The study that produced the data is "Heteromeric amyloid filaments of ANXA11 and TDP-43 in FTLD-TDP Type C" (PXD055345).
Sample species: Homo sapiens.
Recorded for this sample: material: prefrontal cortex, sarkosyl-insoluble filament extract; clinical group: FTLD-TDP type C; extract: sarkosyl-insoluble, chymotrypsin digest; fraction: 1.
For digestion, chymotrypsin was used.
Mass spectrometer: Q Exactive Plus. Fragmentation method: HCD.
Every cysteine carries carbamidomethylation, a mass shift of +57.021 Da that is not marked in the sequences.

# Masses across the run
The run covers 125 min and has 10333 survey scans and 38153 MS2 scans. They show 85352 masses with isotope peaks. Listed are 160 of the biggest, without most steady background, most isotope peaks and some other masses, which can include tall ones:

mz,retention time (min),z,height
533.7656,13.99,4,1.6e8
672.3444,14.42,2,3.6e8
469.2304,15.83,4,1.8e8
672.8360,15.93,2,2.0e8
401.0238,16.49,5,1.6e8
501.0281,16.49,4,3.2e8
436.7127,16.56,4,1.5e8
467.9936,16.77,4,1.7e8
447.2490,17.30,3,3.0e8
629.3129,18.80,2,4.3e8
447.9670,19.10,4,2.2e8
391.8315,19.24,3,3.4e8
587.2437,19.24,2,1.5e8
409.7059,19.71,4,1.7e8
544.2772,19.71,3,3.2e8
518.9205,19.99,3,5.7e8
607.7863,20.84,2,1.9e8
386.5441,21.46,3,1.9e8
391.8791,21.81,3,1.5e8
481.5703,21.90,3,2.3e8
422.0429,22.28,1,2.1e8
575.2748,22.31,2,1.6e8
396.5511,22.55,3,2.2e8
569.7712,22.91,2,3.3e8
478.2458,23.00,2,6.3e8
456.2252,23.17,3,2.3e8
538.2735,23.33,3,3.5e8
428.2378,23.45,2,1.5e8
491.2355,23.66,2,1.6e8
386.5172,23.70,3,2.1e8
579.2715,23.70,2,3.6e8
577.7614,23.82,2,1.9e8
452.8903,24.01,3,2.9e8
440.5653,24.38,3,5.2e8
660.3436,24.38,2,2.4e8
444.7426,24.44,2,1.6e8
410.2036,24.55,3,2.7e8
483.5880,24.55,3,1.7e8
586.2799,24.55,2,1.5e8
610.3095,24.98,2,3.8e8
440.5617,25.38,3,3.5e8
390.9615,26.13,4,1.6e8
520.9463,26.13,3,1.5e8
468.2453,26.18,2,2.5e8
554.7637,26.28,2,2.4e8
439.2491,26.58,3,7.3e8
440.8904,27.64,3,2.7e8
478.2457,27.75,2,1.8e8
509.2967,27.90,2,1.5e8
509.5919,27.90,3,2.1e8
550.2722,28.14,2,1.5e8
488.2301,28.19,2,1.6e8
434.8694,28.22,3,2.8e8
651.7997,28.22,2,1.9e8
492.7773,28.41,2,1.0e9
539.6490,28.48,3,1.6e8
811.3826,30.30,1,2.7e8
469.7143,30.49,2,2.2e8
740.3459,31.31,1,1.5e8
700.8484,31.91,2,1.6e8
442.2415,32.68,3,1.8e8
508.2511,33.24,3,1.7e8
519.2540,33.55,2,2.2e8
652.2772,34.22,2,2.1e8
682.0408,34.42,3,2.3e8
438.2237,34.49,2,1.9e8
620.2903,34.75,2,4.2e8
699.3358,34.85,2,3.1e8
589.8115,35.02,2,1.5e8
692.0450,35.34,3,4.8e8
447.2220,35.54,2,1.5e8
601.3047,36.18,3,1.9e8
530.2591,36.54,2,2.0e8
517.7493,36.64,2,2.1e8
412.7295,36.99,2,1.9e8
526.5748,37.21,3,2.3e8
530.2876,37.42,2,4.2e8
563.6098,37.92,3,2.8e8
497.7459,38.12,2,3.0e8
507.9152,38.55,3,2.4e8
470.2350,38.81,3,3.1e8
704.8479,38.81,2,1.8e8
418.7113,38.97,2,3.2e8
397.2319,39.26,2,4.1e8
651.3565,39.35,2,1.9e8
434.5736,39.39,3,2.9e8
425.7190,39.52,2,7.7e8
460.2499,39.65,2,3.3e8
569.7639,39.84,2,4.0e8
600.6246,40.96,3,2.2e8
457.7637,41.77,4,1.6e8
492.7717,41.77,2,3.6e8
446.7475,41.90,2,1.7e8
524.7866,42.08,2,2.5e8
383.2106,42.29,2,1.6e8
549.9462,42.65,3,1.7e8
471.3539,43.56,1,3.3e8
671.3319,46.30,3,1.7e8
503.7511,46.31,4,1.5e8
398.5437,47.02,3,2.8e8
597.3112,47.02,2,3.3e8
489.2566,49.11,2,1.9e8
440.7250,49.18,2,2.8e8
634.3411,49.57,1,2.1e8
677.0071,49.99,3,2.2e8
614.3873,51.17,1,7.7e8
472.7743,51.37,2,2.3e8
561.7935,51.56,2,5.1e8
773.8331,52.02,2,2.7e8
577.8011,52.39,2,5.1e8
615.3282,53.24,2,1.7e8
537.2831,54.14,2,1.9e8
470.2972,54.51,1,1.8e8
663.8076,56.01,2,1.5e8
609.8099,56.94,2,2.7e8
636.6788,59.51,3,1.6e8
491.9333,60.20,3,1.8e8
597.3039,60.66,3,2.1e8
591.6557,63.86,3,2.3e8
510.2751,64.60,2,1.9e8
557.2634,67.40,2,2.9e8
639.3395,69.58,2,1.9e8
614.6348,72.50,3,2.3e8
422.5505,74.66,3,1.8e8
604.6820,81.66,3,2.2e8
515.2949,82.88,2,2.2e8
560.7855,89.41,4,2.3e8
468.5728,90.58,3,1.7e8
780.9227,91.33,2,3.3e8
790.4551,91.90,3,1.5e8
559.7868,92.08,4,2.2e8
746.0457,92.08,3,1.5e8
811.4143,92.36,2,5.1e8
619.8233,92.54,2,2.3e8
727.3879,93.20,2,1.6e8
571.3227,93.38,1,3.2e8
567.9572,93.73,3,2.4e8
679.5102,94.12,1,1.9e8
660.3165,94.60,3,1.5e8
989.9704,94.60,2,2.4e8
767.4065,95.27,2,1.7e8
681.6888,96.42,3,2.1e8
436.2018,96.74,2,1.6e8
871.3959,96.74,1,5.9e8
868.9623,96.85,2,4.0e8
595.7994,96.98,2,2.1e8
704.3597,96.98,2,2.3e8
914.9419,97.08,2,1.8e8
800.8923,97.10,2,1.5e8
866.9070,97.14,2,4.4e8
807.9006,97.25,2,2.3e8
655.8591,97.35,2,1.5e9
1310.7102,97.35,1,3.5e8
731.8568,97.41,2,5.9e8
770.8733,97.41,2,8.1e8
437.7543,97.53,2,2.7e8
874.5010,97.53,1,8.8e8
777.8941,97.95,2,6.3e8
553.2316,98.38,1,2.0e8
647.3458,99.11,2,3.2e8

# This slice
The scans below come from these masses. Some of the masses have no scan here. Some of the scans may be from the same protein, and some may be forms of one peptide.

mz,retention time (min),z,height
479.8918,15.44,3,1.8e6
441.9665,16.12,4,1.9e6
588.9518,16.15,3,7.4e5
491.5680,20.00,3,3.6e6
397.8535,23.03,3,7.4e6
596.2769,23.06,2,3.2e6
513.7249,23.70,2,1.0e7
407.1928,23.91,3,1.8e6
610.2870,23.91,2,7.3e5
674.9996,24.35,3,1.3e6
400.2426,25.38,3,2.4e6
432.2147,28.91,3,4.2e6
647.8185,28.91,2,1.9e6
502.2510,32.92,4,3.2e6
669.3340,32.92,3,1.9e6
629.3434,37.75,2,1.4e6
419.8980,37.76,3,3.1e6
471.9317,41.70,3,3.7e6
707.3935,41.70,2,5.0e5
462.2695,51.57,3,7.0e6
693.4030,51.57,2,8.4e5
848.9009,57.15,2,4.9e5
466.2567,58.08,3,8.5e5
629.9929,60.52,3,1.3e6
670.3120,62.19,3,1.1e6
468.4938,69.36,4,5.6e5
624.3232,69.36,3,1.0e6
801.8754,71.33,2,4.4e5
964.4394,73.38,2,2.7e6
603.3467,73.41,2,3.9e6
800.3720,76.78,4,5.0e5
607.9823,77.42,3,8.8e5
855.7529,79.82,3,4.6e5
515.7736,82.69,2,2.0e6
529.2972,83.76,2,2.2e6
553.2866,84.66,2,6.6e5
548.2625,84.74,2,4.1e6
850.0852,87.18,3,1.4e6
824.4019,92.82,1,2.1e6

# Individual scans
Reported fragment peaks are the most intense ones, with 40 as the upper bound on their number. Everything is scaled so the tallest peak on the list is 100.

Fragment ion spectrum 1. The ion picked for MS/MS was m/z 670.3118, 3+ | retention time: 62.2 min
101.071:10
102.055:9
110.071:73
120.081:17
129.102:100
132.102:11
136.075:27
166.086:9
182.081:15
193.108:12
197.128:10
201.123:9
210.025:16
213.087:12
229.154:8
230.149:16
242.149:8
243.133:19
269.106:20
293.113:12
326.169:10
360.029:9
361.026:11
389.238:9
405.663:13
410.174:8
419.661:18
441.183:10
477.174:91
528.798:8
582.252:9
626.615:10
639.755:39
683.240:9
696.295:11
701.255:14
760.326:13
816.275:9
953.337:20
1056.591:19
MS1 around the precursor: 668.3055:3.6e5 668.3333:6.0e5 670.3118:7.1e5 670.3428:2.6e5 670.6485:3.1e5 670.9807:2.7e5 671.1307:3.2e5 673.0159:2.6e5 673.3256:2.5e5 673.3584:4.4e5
Best candidate: HMDSETHDPIDLQTKEL (firm, 99%)
Peak assignments:
477.17,b8(2+)
110.07,immonium H
639.76,b11(2+)
953.34,b8
269.11,b2
243.13,y2-18
1056.59,y9
419.66,b7(2+)
230.15,int(TK)
701.26,b6
760.33,b13(2+)
213.09,int(DP)
696.30,b12(2+)
132.10,y1
326.17,int(DPI)
101.07,immonium Q
389.24,y3
102.06,immonium E
683.24,b6-18
528.80,y9(2+)
242.15,int(LQ)

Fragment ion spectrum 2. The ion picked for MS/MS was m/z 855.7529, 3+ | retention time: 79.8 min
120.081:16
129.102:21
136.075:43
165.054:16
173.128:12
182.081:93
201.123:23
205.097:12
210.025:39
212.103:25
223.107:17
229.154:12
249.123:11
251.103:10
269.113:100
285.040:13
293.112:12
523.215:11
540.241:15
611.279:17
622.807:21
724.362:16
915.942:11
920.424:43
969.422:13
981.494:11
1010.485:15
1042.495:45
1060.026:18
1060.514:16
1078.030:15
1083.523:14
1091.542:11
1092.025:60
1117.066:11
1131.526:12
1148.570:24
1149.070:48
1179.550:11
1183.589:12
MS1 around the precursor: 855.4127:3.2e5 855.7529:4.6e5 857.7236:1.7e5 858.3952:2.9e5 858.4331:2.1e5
Best candidate: GGRVTAM(+15.99)GSSPNIASAGLSHTDVLSY picked at isotope +1 (good, 90%)
Peak assignments:
269.11,y2
182.08,y1
1092.03,b23(2+)
1149.07,b24(2+) M+1
1042.50,b22(2+)
136.08,immonium Y
920.42,b10
212.10,int(PN)
1148.57,b24(2+)
201.12,int(VT)
622.81,b13(2+)
1083.52,b23-17(2+)
1131.53,b12
173.13,int(VT-28)
1091.54,y10
251.10,y2-18

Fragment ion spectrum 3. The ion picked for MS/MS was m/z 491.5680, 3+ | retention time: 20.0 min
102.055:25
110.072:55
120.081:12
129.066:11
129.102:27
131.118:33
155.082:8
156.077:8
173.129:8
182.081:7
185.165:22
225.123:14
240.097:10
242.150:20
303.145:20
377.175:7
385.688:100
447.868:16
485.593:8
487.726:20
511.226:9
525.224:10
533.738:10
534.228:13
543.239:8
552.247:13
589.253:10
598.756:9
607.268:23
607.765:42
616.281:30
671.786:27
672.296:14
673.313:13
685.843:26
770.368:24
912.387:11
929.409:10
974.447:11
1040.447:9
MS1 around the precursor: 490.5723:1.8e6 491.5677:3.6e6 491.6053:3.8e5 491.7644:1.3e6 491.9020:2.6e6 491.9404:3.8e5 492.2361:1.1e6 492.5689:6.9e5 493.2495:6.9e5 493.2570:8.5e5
Best candidate: LQQESGNRGAEHF (good, 90%)
Peak assignments:
110.07,immonium H
607.77,y11-17(2+)
616.28,y11(2+)
671.79,y12-17(2+)
102.06,immonium E
607.27,y11-18(2+)
487.73,y9(2+)
303.15,y2
242.15,b2
225.12,b2-17
552.25,y10(2+)
120.08,immonium F
974.45,y9
543.24,y10-18(2+)

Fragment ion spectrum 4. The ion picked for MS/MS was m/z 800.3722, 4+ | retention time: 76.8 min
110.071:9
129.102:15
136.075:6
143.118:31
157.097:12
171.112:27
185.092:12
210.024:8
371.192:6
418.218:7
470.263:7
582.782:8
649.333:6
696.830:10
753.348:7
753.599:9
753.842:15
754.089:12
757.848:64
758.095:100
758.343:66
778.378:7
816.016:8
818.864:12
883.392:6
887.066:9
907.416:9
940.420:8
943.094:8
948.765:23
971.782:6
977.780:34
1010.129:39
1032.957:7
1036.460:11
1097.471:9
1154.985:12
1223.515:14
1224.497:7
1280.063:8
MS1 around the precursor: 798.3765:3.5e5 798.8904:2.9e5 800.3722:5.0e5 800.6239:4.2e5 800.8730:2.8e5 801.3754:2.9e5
Best candidate: VAPSSVVLHDEGQNEEDVEKEEETERML (firm, 99%)
Peak assignments:
758.10,y26(4+) M+1
758.34,y26(4+) M+2
757.85,y26(4+)
1010.13,y26(3+)
977.78,y25(3+)
143.12,a2
171.11,b2
948.77,y24(3+)
1223.52,y20(2+)
818.86,y13(2+)
1154.99,y19(2+)
185.09,int(PS)
157.10,int(PS-28)
1036.46,y8
696.83,y11(2+)
907.42,y7
110.07,immonium H
1097.47,y18(2+)
1280.06,y21(2+)
816.02,y20(3+)
940.42,y15(2+)
582.78,y9(2+)
1032.96,y17(2+)
470.26,int(PSSVV)
778.38,y6
371.19,int(PSSV)
883.39,y14(2+)
649.33,y5

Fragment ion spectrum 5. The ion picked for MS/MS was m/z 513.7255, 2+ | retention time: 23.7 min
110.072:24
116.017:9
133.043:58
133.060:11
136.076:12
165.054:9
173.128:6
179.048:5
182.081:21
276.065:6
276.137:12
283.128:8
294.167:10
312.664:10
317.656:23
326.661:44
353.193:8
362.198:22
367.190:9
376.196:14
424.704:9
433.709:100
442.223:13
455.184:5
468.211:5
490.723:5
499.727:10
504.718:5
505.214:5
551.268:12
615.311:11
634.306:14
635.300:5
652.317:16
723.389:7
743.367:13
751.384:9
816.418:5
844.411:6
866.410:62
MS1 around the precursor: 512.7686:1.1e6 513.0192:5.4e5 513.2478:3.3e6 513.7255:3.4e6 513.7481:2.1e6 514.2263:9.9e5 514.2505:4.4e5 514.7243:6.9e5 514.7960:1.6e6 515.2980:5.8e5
Best candidate: CDVGLRFC (good, 90%)
Peak assignments:
433.71,y7(2+)
866.41,y7
133.04,a1
326.66,y5(2+)
652.32,y5
376.20,y6(2+)
424.70,b7(2+)
751.38,y6
276.07,b2
505.21,parent-17(2+)
504.72,parent-18(2+)
179.05,y1

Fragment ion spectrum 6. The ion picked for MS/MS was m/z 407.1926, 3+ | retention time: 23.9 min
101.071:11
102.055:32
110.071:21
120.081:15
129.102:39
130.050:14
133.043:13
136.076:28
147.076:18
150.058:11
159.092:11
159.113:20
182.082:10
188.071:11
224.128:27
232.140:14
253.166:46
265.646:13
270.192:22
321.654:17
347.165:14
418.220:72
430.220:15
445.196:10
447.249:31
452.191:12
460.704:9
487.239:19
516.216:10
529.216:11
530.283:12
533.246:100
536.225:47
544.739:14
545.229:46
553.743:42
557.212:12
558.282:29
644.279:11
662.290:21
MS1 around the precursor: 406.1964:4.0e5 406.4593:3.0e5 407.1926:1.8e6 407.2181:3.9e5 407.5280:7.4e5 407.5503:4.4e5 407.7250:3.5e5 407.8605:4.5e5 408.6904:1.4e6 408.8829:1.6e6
Best candidate: IRCQEN(+0.98)GRW (firm, 99%)
Peak assignments:
533.25,y4
418.22,y3
545.23,y8-17(2+)
253.17,b2-17
553.74,y8(2+)
102.06,immonium E
558.28,b4
270.19,b2
662.29,y5
430.22,b3
544.74,y8-18(2+)
133.04,immonium C(cam)
530.28,a4
644.28,y5-18
159.09,immonium W
101.07,immonium Q
516.22,y4-17
445.20,int(RCQ)

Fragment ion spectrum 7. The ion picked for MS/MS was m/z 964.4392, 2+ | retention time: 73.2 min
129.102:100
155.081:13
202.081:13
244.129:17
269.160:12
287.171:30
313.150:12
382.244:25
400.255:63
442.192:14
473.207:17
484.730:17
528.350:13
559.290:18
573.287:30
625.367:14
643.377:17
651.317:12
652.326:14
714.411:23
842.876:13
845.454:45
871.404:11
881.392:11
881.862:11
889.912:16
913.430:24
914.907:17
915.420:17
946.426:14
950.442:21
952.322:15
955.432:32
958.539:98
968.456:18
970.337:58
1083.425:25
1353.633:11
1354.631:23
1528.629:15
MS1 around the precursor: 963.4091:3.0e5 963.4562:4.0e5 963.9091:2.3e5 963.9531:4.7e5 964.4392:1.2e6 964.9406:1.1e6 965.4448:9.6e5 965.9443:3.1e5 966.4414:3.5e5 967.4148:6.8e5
Best candidate: unknown

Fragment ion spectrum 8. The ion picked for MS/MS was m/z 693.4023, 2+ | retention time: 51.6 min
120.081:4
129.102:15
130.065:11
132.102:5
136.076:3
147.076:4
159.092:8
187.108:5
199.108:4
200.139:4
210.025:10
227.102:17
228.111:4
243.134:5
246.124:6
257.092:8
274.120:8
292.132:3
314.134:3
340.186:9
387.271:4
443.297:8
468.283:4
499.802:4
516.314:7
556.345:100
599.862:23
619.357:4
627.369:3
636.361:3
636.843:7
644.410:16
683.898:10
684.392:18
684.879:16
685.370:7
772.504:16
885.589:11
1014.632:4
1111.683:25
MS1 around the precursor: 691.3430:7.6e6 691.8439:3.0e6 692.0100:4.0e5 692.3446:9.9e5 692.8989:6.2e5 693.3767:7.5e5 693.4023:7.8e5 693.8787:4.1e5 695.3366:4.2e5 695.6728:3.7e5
Best candidate: WSPELKKERVL picked at isotope +1 (firm, 99%)
Peak assignments:
556.35,y9(2+)
1111.68,y9
599.86,y10(2+)
684.39,parent-17(2+)
227.10,int(PE)
644.41,y5
772.50,y6
885.59,y7
683.90,parent-18(2+)
340.19,int(PEL)
274.12,b2
159.09,immonium W
443.30,y7(2+)
516.31,y4
246.12,a2
132.10,y1
243.13,int(EL)
199.11,int(PE-28)
1014.63,y8
387.27,y3
468.28,int(PELK)
314.13,int(SPE)

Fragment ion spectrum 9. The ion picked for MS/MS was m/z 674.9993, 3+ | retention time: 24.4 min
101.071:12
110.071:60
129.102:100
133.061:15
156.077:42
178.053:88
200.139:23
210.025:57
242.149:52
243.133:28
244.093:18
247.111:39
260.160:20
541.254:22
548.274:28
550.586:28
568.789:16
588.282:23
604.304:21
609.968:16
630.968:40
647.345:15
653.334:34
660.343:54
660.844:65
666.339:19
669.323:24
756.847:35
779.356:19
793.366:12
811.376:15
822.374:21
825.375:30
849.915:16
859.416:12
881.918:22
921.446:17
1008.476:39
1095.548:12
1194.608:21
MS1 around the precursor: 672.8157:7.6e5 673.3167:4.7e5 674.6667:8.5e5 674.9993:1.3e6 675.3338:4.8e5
Best candidate: KEQM(+15.99)RVSHEENQHLQL picked at isotope +1 (tentative, 60%)
Peak assignments:
110.07,immonium H
242.15,y2-18
756.85,b12(2+)
653.33,parent-64(3+)
825.38,b13(2+)
243.13,y2-17
881.92,b14(2+)
260.16,y2
101.07,immonium Q

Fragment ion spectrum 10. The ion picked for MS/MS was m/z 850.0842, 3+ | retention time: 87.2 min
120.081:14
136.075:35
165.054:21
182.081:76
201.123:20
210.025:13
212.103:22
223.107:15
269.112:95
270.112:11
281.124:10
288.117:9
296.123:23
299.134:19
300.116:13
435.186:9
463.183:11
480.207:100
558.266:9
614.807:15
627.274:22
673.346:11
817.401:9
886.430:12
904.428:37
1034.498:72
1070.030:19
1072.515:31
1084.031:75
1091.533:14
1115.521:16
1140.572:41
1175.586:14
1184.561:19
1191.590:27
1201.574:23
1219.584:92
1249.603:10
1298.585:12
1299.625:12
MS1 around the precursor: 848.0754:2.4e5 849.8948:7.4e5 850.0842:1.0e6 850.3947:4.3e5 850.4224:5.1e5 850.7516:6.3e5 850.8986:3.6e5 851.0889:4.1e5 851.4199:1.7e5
Best candidate: GGRVTAMGSSPNIASAGLSHTDVLSY (good, 90%)
Peak assignments:
269.11,y2
182.08,y1
1084.03,b23(2+)
1140.57,b24(2+)
904.43,b10
136.08,immonium Y
212.10,int(PN)
201.12,int(VT)
299.13,int(SPN)
1115.52,b12
614.81,b13(2+)
1091.53,y10
673.35,b7
281.12,int(SPN-18)
1249.60,y12
558.27,b12(2+)
817.40,b9

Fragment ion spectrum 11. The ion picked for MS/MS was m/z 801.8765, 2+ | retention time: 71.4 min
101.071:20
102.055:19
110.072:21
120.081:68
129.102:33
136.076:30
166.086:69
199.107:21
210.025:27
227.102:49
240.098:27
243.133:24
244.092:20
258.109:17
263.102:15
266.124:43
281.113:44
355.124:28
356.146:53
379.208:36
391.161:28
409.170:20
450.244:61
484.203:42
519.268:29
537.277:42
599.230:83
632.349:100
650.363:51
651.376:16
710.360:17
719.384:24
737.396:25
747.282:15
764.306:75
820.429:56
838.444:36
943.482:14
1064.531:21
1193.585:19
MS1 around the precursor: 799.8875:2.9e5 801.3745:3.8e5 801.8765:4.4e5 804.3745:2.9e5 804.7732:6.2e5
Best candidate: GAHLASISTPEEQDF picked at isotope +1 (firm, 99%)
Peak assignments:
632.35,b7-18
599.23,int(PEEQD)
764.31,y6
166.09,y1
120.08,immonium F
450.24,b5
820.43,b9-18
356.15,int(PEE)
650.36,b7
227.10,int(PE)
281.11,y2
266.12,b3
537.28,b6
484.20,int(PEEQ)
838.44,b9
379.21,b4
519.27,b6-18
391.16,y3-18
240.10,int(EQ-18)
737.40,b8
719.38,b8-18
199.11,int(TP)
1064.53,b11
110.07,immonium H
409.17,y3
101.07,a2
244.09,int(QD)
102.06,immonium E
1193.59,b12
258.11,int(EQ)
263.10,y2-18
747.28,y6-17

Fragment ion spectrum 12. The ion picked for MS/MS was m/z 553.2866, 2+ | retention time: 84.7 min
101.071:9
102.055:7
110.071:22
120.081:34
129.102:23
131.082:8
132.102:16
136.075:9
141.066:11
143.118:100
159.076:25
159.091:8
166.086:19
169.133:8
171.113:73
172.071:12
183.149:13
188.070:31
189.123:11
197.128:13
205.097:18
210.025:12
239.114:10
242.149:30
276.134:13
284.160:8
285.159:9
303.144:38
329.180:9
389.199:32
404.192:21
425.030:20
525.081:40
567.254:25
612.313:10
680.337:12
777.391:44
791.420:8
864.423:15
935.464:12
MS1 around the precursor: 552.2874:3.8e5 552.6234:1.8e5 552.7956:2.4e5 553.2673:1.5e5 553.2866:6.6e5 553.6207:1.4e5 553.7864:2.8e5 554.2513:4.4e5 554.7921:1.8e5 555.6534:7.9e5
Best candidate: GLASPIYTHF (firm, 99%)
Peak assignments:
143.12,a2
171.11,b2
777.39,y6
303.14,y2
120.08,immonium F
389.20,y6(2+)
242.15,b3
159.08,int(AS)
567.25,y4
110.07,immonium H
404.19,y3
166.09,y1
864.42,y7
935.46,y8
680.34,y5
141.07,int(AS-18)
612.31,int(PIYTH)
239.11,int(TH)
329.18,b4
136.08,immonium Y
131.08,int(AS-28)

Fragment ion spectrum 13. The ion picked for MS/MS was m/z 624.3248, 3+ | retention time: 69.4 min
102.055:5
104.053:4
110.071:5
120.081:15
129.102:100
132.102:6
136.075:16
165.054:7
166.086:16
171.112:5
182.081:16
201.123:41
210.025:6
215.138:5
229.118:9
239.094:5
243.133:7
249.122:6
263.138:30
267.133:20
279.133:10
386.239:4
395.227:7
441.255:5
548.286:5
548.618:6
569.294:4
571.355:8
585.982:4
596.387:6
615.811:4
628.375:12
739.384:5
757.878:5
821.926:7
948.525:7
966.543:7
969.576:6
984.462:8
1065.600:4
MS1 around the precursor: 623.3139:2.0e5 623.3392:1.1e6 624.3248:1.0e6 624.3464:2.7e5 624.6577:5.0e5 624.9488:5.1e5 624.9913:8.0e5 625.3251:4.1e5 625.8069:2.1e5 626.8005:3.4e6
Best candidate: DIKDSKLGSSMNSIKTF (good, 90%)
Peak assignments:
201.12,a2
267.13,y2
166.09,y1
120.08,immonium F
229.12,b2
821.93,y15(2+)
395.23,y3
548.62,y15(3+) M+1
249.12,y2-18
548.29,y15(3+)
757.88,y14(2+)
585.98,y16(3+)
104.05,immonium M
386.24,int(SKLG)

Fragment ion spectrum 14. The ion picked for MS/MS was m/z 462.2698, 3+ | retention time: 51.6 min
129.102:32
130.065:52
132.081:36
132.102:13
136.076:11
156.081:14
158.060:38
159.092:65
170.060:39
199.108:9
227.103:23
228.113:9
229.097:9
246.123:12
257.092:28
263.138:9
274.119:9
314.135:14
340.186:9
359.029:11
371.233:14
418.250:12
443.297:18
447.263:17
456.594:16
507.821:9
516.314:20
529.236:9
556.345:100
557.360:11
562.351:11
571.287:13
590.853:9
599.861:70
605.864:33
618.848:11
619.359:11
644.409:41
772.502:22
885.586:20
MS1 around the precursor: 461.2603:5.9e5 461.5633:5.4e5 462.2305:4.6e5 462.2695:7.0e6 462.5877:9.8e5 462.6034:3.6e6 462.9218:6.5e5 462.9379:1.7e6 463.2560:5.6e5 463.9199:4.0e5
Best candidate: WSPELKKERVL (firm, 99%)
Peak assignments:
556.35,y9(2+)
599.86,y10(2+)
159.09,immonium W
644.41,y5
227.10,int(PE)
772.50,y6
516.31,y4
885.59,y7
443.30,y7(2+)
456.59,parent-17(3+)
371.23,y9(3+)
314.14,int(SPE)
132.10,y1
246.12,a2
274.12,b2
590.85,y10-18(2+)
340.19,int(PEL)
199.11,int(PE-28)
507.82,y8(2+)

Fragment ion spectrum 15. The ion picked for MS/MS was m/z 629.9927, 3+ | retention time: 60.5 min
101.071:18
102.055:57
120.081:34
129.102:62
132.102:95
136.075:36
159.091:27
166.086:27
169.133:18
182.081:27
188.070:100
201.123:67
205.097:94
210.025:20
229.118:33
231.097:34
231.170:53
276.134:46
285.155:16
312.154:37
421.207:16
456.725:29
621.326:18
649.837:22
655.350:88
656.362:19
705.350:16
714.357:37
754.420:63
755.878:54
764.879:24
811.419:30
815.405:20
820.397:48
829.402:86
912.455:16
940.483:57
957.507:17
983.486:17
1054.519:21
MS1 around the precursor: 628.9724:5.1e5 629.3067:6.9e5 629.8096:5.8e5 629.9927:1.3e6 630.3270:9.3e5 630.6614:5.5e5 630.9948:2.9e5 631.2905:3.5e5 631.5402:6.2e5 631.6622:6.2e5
Best candidate: VRNLGDVGEKETETEVL (firm, 99%)
Peak assignments:
132.10,y1
655.35,b6
829.40,b15(2+)
201.12,int(EV-28)
754.42,b7
102.06,immonium E
940.48,b9
755.88,b14-18(2+)
231.17,y2
820.40,y7
714.36,b13(2+)
231.10,int(ET)
120.08,b2-17(2+)
229.12,int(EV)
764.88,b14(2+)
649.84,b12(2+)
705.35,b13-18(2+)
285.16,int(NLG)

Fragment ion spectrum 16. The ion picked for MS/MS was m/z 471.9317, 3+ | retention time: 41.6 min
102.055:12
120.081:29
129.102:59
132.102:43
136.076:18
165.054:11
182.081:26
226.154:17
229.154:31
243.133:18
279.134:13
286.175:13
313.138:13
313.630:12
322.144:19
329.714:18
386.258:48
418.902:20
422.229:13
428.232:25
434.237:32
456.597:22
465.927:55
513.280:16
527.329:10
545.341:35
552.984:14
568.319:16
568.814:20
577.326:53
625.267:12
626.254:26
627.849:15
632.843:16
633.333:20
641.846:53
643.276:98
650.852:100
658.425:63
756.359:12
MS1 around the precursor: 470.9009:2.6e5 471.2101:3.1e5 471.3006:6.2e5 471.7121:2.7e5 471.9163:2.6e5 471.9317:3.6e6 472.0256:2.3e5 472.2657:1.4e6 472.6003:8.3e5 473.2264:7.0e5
Best candidate: QRENDLLRKEL (firm, 99%)
Peak assignments:
643.28,b5
658.43,y5
465.93,parent-18(3+)
641.85,b10(2+)
577.33,b9(2+)
386.26,y6(2+)
132.10,y1
545.34,y4
626.25,b5-17
633.33,b10-17(2+)
568.81,b9-17(2+)
322.14,b5(2+)
243.13,y2-18
329.71,y5(2+)
632.84,b10-18(2+)
513.28,b8(2+)
568.32,b9-18(2+)
313.14,b5-18(2+)
313.63,b5-17(2+)
756.36,b6
625.27,b5-18
102.06,immonium E
527.33,y4-18

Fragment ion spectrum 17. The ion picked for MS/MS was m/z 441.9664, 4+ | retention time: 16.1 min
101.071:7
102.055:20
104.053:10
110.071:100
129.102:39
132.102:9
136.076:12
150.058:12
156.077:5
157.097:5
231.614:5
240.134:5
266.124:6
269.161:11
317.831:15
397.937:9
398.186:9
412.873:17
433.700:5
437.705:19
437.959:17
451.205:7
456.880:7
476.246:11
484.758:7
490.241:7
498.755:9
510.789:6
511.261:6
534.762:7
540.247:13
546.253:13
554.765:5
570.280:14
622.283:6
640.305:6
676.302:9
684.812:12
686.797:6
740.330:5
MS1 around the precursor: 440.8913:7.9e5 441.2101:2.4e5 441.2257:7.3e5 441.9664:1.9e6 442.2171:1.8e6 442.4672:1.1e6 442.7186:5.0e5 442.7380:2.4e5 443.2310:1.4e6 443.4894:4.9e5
Best candidate: KEQMRVSHEENQHL (firm, 99%)
Peak assignments:
110.07,immonium H
102.06,immonium E
437.71,parent-17(4+)
437.96,parent-17(4+) M+1
546.25,y13(3+)
684.81,b11(2+)
269.16,y2
104.05,immonium M
676.30,b11-17(2+)
132.10,y1
498.76,b8(2+)
101.07,immonium Q
456.88,b11(3+)
490.24,b8-17(2+)
640.31,y5
511.26,y4
266.12,int(QH)
240.13,b2-18
740.33,b12-17(2+)
554.77,b9-17(2+)

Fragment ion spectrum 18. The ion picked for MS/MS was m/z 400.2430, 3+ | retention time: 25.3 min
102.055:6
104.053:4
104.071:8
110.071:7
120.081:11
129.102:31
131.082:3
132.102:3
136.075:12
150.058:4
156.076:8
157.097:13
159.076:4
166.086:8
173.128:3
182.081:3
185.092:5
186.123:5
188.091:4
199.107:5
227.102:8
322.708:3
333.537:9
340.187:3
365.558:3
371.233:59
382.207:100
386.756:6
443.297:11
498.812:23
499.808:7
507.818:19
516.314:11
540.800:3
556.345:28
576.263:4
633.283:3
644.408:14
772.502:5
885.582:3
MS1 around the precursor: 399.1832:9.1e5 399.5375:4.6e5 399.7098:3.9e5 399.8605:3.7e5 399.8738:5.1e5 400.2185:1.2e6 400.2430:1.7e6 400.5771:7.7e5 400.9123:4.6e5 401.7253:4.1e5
Relative to scan 14, this peptide measures about 186.08 Da lighter. Shared peaks include that scan's y4, y5, y6, y7, y7(2+), y8(2+), y9(2+) and y9(3+).
Best candidate: SPELKKERVL (firm, 99%)
Peak assignments:
371.23,y9(3+)
556.35,y9(2+)
498.81,y8-18(2+)
507.82,y8(2+)
644.41,y5
157.10,a2
516.31,y4
443.30,y7(2+)
102.06,immonium E
386.76,y6(2+)
772.50,y6
185.09,b2
132.10,y1
340.19,int(PEL)
322.71,y5(2+)
885.58,y7

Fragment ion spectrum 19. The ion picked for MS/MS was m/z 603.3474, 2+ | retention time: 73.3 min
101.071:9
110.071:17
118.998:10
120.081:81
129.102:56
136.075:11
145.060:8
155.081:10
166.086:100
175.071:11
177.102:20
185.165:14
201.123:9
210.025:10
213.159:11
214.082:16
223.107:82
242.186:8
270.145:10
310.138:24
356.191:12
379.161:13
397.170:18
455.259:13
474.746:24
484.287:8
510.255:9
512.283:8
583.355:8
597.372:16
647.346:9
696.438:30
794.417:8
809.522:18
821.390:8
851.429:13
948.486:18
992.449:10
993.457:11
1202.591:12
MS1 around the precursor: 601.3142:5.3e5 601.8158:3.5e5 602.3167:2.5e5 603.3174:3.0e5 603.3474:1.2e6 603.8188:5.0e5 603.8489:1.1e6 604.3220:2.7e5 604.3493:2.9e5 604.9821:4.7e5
Best candidate: IKQNIVISSGF (firm, 99%)
Peak assignments:
166.09,y1
223.11,y2
120.08,immonium F
696.44,b6
310.14,y3
397.17,y4
809.52,b7
597.37,b5
185.17,int(IV-28)
379.16,y4-18
455.26,int(QNIV)
356.19,int(QNI)
175.07,int(SS)
213.16,int(IV)
201.12,int(IS)
510.26,y5
101.07,immonium Q
484.29,b4
145.06,int(SG)
242.19,b2

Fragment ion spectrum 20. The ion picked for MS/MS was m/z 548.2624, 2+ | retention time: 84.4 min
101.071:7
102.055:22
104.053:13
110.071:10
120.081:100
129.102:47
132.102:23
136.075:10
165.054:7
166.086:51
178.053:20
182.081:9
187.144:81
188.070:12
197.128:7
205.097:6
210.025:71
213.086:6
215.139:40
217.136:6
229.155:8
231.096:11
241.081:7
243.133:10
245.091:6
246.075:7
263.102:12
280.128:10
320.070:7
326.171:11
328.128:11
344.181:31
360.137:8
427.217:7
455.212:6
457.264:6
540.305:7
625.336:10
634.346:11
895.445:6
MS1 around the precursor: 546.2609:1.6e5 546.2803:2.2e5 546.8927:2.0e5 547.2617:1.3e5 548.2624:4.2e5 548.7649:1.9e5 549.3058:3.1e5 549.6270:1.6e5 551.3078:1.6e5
Best candidate: TIELTEENF (firm, 99%)
Peak assignments:
120.08,immonium F
187.14,a2
166.09,y1
215.14,b2
344.18,b3
102.06,immonium E
263.10,y2-17
231.10,int(TE)
326.17,b3-18
280.13,y2
243.13,int(IE)
360.14,int(TEE)
540.31,b5-18
197.13,b2-18
457.26,b4
213.09,int(TE-18)

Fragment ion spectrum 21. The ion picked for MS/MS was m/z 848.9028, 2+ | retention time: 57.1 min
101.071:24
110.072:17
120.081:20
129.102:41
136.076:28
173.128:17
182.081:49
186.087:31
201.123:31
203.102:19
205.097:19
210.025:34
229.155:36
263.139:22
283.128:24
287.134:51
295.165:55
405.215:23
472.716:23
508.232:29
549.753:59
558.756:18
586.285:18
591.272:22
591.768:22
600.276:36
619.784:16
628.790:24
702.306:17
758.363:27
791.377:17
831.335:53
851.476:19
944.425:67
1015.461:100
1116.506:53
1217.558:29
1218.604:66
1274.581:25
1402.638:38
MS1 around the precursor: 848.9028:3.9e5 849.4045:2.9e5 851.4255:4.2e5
Best candidate: CQERGAEIATTGQLY (firm, 99%)
Peak assignments:
1015.46,b9
944.43,b8
549.75,b10-18(2+)
295.17,y2
831.34,b7
1116.51,b10
287.13,int(TGQ)
182.08,y1
1402.64,b13
600.28,b11-18(2+)
186.09,int(GQ)
1217.56,b11
508.23,b9(2+)
136.08,immonium Y
758.36,b14(2+)
1274.58,b12
101.07,immonium Q
628.79,b12-18(2+)
472.72,b8(2+)
405.22,y3-18
203.10,int(TT)
558.76,b10(2+)

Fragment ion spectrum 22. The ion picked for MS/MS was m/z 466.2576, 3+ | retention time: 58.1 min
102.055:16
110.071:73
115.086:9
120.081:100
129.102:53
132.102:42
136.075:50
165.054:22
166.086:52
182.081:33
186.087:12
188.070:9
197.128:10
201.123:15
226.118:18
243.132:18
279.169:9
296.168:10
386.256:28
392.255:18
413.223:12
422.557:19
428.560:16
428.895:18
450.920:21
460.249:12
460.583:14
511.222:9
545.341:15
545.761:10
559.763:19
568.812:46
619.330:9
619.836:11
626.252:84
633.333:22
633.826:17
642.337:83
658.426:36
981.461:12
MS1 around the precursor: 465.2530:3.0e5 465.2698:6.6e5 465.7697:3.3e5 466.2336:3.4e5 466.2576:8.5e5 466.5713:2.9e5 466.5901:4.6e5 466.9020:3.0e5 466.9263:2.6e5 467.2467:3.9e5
Against scan 16, this peptide measures about 17.02 Da lighter. Recurring here: that scan's y1, y4, y5 and y6(2+). Moved by the same mass, divided by the ion's charge: scan 16's b5 to 626.25, b9(2+) to 568.81, b10(2+) to 633.33.
Best candidate: (-17.03)-QRENDLLRKEL (firm, 99%)
Peak assignments:
626.25,b5
568.81,b9(2+)
132.10,y1
658.43,y5
386.26,y6(2+)
633.33,b10(2+)
243.13,y2-18
102.06,immonium E
545.34,y4
460.58,parent-17(3+)
460.25,parent-18(3+)
511.22,b4

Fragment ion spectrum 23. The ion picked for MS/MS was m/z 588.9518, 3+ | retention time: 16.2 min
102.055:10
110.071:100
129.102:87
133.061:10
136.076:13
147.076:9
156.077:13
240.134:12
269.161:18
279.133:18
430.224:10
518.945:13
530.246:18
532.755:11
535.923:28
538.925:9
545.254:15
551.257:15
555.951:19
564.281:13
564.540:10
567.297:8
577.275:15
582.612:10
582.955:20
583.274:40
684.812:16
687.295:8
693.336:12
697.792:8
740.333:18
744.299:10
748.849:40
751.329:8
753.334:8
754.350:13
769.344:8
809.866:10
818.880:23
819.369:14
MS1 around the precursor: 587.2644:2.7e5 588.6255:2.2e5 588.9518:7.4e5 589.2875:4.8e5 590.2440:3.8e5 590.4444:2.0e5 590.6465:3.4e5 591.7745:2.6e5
Best candidate: KEQMRVSHEENQHL (good, 90%)
Peak assignments:
110.07,immonium H
583.27,parent-17(3+)
748.85,b12(2+)
818.88,y13(2+)
582.96,parent-18(3+)
269.16,y2
740.33,b12-17(2+)
684.81,b11(2+)
754.35,y12(2+)
240.13,b2-18
809.87,y13-18(2+)
102.06,immonium E
430.22,b7(2+)
751.33,y6-18
769.34,y6

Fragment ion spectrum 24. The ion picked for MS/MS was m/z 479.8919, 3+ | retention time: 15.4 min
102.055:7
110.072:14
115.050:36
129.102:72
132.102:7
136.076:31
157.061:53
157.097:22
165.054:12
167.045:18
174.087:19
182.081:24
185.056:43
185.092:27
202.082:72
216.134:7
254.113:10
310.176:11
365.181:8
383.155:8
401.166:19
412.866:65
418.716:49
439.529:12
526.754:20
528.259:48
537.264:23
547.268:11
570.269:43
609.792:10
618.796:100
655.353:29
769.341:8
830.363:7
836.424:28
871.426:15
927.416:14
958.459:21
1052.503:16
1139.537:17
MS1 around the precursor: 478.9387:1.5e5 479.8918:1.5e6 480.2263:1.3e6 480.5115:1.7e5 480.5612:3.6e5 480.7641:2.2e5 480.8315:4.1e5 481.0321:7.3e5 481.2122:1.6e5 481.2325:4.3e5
Best candidate: SNPSSEPRDASKY (firm, 99%)
Peak assignments:
618.80,y11(2+)
202.08,b2
412.87,y11(3+)
418.72,y7(2+)
570.27,y10(2+)
185.06,b2-17
136.08,immonium Y
655.35,int(PRDASK)
836.42,y7
185.09,int(PS)
182.08,y1
157.10,int(PS-28)
526.75,y9(2+)
401.17,int(PSSE)
174.09,a2
1139.54,y10
1052.50,y9
310.18,y2
609.79,y11-18(2+)
102.06,immonium E
216.13,int(SK)

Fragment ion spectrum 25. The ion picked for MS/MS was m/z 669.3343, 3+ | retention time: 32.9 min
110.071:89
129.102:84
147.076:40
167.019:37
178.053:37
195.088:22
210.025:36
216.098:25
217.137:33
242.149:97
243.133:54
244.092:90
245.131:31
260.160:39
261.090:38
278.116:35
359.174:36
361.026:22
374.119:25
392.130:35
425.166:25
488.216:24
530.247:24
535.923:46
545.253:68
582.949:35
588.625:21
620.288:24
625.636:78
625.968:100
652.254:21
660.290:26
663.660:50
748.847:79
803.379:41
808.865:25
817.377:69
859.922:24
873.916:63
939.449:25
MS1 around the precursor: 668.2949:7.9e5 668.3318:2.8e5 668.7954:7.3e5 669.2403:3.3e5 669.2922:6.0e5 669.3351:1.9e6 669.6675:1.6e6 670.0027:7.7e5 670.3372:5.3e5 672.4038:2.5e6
Best candidate: KEQMRVSHEENQHLQL (good, 90%)
Peak assignments:
242.15,y2-18
110.07,immonium H
748.85,b12(2+)
817.38,b13(2+)
873.92,b14(2+)
243.13,y2-17
663.66,parent-17(3+)
260.16,y2
808.87,b13-17(2+)
939.45,y15(2+)

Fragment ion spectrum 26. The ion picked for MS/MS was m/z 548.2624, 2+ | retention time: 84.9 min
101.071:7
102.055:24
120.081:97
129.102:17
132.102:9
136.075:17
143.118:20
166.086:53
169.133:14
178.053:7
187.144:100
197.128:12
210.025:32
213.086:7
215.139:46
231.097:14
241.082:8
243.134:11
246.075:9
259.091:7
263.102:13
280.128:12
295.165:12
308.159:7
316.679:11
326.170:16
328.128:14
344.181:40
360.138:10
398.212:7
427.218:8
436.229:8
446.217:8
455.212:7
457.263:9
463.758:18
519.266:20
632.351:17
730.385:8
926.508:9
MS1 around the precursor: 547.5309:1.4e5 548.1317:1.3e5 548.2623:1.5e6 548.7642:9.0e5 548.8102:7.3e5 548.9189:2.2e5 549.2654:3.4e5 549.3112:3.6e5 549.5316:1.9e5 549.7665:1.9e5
The same precursor as scan 20. Shared peaks include scan 20's b2, b3, b4, y1 and y2.
Best candidate: TIELTEENF (firm, 99%)
Peak assignments:
187.14,a2
120.08,immonium F
166.09,y1
215.14,b2
344.18,b3
102.06,immonium E
326.17,b3-18
231.10,int(TE)
263.10,y2-17
280.13,y2
197.13,b2-18
243.13,int(IE)
360.14,int(TEE)
457.26,b4
241.08,int(EE-18)
213.09,int(TE-18)
259.09,int(EE)

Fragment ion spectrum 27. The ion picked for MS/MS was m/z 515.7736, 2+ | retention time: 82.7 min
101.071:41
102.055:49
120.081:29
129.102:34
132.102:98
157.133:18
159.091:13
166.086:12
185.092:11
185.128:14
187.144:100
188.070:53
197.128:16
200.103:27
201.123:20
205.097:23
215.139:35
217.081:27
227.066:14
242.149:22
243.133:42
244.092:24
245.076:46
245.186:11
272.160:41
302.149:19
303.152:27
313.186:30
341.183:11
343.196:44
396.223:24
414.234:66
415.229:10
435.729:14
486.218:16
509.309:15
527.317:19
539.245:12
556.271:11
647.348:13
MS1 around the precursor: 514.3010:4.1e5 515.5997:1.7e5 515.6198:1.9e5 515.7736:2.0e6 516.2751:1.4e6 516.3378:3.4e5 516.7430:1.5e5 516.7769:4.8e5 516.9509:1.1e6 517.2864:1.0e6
Best candidate: TIQALQDEL (good, 95%)
Peak assignments:
187.14,a2
132.10,y1
414.23,b4
102.06,immonium E
245.08,int(DE)
343.20,b3
243.13,y2-18
101.07,immonium Q
215.14,b2
313.19,int(IQA)
200.10,int(QA)
217.08,int(DE-28)
396.22,b4-18
244.09,int(QD)
242.15,int(IQ)
527.32,b5
157.13,int(AL-28)
486.22,y4-18
197.13,b2-18
509.31,b5-18
227.07,int(DE-18)
185.13,int(AL)

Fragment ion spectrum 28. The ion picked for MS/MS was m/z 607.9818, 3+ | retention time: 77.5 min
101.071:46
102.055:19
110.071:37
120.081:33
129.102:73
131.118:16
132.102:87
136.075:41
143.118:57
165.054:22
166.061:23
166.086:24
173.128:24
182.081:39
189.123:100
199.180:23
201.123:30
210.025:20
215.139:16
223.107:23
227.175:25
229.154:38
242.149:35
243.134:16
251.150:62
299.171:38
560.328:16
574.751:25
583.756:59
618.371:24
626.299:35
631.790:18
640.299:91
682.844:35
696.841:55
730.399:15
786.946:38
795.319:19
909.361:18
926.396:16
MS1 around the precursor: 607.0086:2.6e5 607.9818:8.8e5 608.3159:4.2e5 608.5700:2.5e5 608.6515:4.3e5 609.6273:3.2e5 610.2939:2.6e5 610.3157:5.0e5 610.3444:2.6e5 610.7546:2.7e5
Best candidate: IHGDNEENKEIILQGL (firm, 99%)
Peak assignments:
189.12,y2
640.30,b11(2+)
132.10,y1
251.15,b2
583.76,b10(2+)
696.84,b12(2+)
101.07,immonium Q
299.17,y3-18
110.07,immonium H
574.75,b10-18(2+)
795.32,b7
102.06,immonium E
909.36,b8
631.79,b11-17(2+)

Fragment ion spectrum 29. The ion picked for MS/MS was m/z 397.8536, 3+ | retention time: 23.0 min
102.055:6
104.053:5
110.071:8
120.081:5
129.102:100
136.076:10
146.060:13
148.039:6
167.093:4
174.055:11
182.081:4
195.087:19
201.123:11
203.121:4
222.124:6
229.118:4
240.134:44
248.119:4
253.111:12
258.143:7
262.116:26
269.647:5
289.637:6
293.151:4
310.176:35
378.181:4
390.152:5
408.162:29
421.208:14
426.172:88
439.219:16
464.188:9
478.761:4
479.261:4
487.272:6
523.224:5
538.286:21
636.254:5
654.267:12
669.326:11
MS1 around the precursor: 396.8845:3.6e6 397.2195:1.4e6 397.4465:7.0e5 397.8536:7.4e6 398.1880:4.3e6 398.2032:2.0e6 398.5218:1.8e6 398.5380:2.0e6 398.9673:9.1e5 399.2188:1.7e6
Best candidate: GHSSGPMVEKY (firm, 99%)
Peak assignments:
426.17,b5
240.13,int(EK-18)
310.18,y2
408.16,b5-18
262.12,b6(2+)
538.29,y4
195.09,b2
439.22,y3
421.21,y3-18
253.11,b6-18(2+)
654.27,b7
201.12,int(VE-28)
669.33,y5
136.08,immonium Y
110.07,immonium H
258.14,int(EK)
102.06,immonium E
104.05,immonium M
523.22,b6
269.65,y4(2+)
636.25,b7-18
167.09,a2
229.12,int(VE)
182.08,y1
293.15,y2-17

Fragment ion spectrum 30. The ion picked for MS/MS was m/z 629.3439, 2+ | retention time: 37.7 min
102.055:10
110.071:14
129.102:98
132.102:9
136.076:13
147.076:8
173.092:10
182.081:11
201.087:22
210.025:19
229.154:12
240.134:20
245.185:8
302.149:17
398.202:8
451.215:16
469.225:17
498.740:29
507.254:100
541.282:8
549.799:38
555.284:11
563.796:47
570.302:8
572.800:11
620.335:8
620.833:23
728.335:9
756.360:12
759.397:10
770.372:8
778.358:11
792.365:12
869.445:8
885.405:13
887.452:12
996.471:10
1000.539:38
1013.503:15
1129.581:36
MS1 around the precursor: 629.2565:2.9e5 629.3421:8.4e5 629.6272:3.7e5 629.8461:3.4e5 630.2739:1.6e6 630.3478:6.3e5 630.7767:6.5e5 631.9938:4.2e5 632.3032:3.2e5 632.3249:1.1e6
Best candidate: KELQRENDLL (firm, 99%)
Peak assignments:
507.25,b8(2+)
563.80,b9(2+)
1000.54,y8
1129.58,y9
498.74,b8-17(2+)
620.83,parent-17(2+)
240.13,b2-18
1013.50,b8
887.45,y7
555.28,b9-17(2+)
996.47,b8-17
102.06,immonium E
759.40,y6
132.10,y1
620.34,parent-18(2+)
245.19,y2
869.45,y7-18

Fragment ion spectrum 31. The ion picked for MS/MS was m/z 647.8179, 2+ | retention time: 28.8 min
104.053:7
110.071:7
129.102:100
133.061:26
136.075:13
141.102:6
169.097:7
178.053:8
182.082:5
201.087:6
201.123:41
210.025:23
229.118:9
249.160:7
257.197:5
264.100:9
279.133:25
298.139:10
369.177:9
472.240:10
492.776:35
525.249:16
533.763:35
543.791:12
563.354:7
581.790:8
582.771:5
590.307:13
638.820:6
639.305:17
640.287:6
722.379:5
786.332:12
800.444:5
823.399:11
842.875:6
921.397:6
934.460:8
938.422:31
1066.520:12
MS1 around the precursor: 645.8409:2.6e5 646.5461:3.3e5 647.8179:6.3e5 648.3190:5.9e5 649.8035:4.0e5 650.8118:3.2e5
Best candidate: DIKDSKLGSSMN (firm, 99%)
Peak assignments:
201.12,a2
533.76,y10(2+)
938.42,y9
133.06,y1
639.31,parent-17(2+)
525.25,y10-17(2+)
590.31,y11(2+)
1066.52,y10
823.40,y8
472.24,b4
264.10,y2
229.12,b2
581.79,b11(2+)
104.05,immonium M
921.40,y9-17
638.82,parent-18(2+)
800.44,b7

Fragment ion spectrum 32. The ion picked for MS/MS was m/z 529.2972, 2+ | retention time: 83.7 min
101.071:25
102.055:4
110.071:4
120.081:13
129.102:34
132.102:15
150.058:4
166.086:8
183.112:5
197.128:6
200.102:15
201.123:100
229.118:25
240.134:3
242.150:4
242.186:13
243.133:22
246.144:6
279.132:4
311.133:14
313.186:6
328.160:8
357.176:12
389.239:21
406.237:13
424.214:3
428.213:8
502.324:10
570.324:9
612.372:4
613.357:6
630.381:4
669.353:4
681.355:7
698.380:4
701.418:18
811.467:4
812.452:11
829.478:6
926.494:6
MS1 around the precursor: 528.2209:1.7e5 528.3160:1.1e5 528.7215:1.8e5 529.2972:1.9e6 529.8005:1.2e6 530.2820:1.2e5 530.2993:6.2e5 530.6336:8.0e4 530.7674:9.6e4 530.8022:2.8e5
Best candidate: DLQAQLKEL (firm, 99%)
Peak assignments:
201.12,a2
229.12,b2
101.07,immonium Q
243.13,y2-18
389.24,y3
701.42,y6
200.10,int(QA)
132.10,y1
406.24,y7-18(2+)
242.19,int(LK)
357.18,b3
812.45,y7-17
502.32,y4
428.21,b4
328.16,int(QAQ)
829.48,y7
313.19,int(LQA)
613.36,y5-17
926.49,b8
242.15,int(LQ)
630.38,y5
102.06,immonium E
811.47,y7-18
669.35,b6
612.37,y5-18

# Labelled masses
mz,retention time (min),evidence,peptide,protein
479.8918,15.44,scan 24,SNPSSEPRDASKY,PDK3
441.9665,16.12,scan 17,KEQMRVSHEENQHL,ERC2
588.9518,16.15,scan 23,KEQMRVSHEENQHL,ERC2
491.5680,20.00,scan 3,LQQESGNRGAEHF,ERC2
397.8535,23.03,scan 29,GHSSGPMVEKY,FUNDC1
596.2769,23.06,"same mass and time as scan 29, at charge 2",GHSSGPMVEKY,FUNDC1
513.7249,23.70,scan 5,CDVGLRFC,BCAN
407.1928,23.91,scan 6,IRCQEN(+0.98)GRW,BCAN
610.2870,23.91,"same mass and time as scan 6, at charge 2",IRCQEN(+0.98)GRW,BCAN
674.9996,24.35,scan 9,KEQM(+15.99)RVSHEENQHLQL picked at isotope +1 (uncertain),"ERC2, if the peptide is right"
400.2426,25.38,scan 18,SPELKKERVL,ERC2
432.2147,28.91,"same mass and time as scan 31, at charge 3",DIKDSKLGSSMN,ERC2
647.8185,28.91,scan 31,DIKDSKLGSSMN,ERC2
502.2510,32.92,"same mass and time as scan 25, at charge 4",KEQMRVSHEENQHLQL,ERC2
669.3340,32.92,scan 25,KEQMRVSHEENQHLQL,ERC2
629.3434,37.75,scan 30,KELQRENDLL,ERC2
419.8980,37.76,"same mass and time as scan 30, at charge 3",KELQRENDLL,ERC2
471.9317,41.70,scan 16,QRENDLLRKEL,ERC2
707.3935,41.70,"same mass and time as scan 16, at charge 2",QRENDLLRKEL,ERC2
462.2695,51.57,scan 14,WSPELKKERVL,ERC2
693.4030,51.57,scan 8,WSPELKKERVL picked at isotope +1,ERC2
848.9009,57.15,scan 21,CQERGAEIATTGQLY,BCAN
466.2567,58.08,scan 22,(-17.03)-QRENDLLRKEL,ERC2
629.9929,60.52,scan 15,VRNLGDVGEKETETEVL,DIS3
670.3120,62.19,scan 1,HMDSETHDPIDLQTKEL,DIS3
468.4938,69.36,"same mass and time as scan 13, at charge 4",DIKDSKLGSSMNSIKTF,ERC2
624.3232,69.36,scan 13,DIKDSKLGSSMNSIKTF,ERC2
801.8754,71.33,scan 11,GAHLASISTPEEQDF picked at isotope +1,BCAN
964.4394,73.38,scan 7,no label,-
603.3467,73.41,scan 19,IKQNIVISSGF,FUNDC1
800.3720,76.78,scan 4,VAPSSVVLHDEGQNEEDVEKEEETERML,DIS3
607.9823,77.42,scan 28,IHGDNEENKEIILQGL,DIS3
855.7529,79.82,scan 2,GGRVTAM(+15.99)GSSPNIASAGLSHTDVLSY picked at isotope +1,ERC2
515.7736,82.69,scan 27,TIQALQDEL,ERC2 (or a close relative)
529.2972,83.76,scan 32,DLQAQLKEL,ERC2
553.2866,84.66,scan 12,GLASPIYTHF,DIS3
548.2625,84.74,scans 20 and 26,TIELTEENF,ERC2
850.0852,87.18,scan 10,GGRVTAMGSSPNIASAGLSHTDVLSY,ERC2
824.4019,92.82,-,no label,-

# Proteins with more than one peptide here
- Scans 1, 4, 12, 15 and 28: 5 peptides of Exosome complex exonuclease RRP44 (DIS3, Q9Y2L1). These scans cover residues 265-280, 303-330, 417-433, 640-656 and 766-775 of its 958 residues.
- Scans 2, 3, 8, 10, 13, 14, 16, 17, 18, 20, 22, 23, 25, 26, 27, 30, 31 and 32: 13 peptides of ERC protein 2 (ERC2, O15083). These scans cover residues 92-117, 149-196, 208-232 and 242-263 of its 957 residues. 1 of the peptides could also come from a close relative. Scan 9 may belong here too.
- Scans 5, 6, 11 and 21: 4 peptides of Brevican core protein (BCAN, Q96GW7). These scans cover residues 277-291, 681-688, 720-734 and 856-864 of its 911 residues.
- Scans 19 and 29: 2 peptides of FUN14 domain-containing protein 1 (FUNDC1, Q8IVP5). These scans cover residues 38-48 and 135-145 of its 155 residues.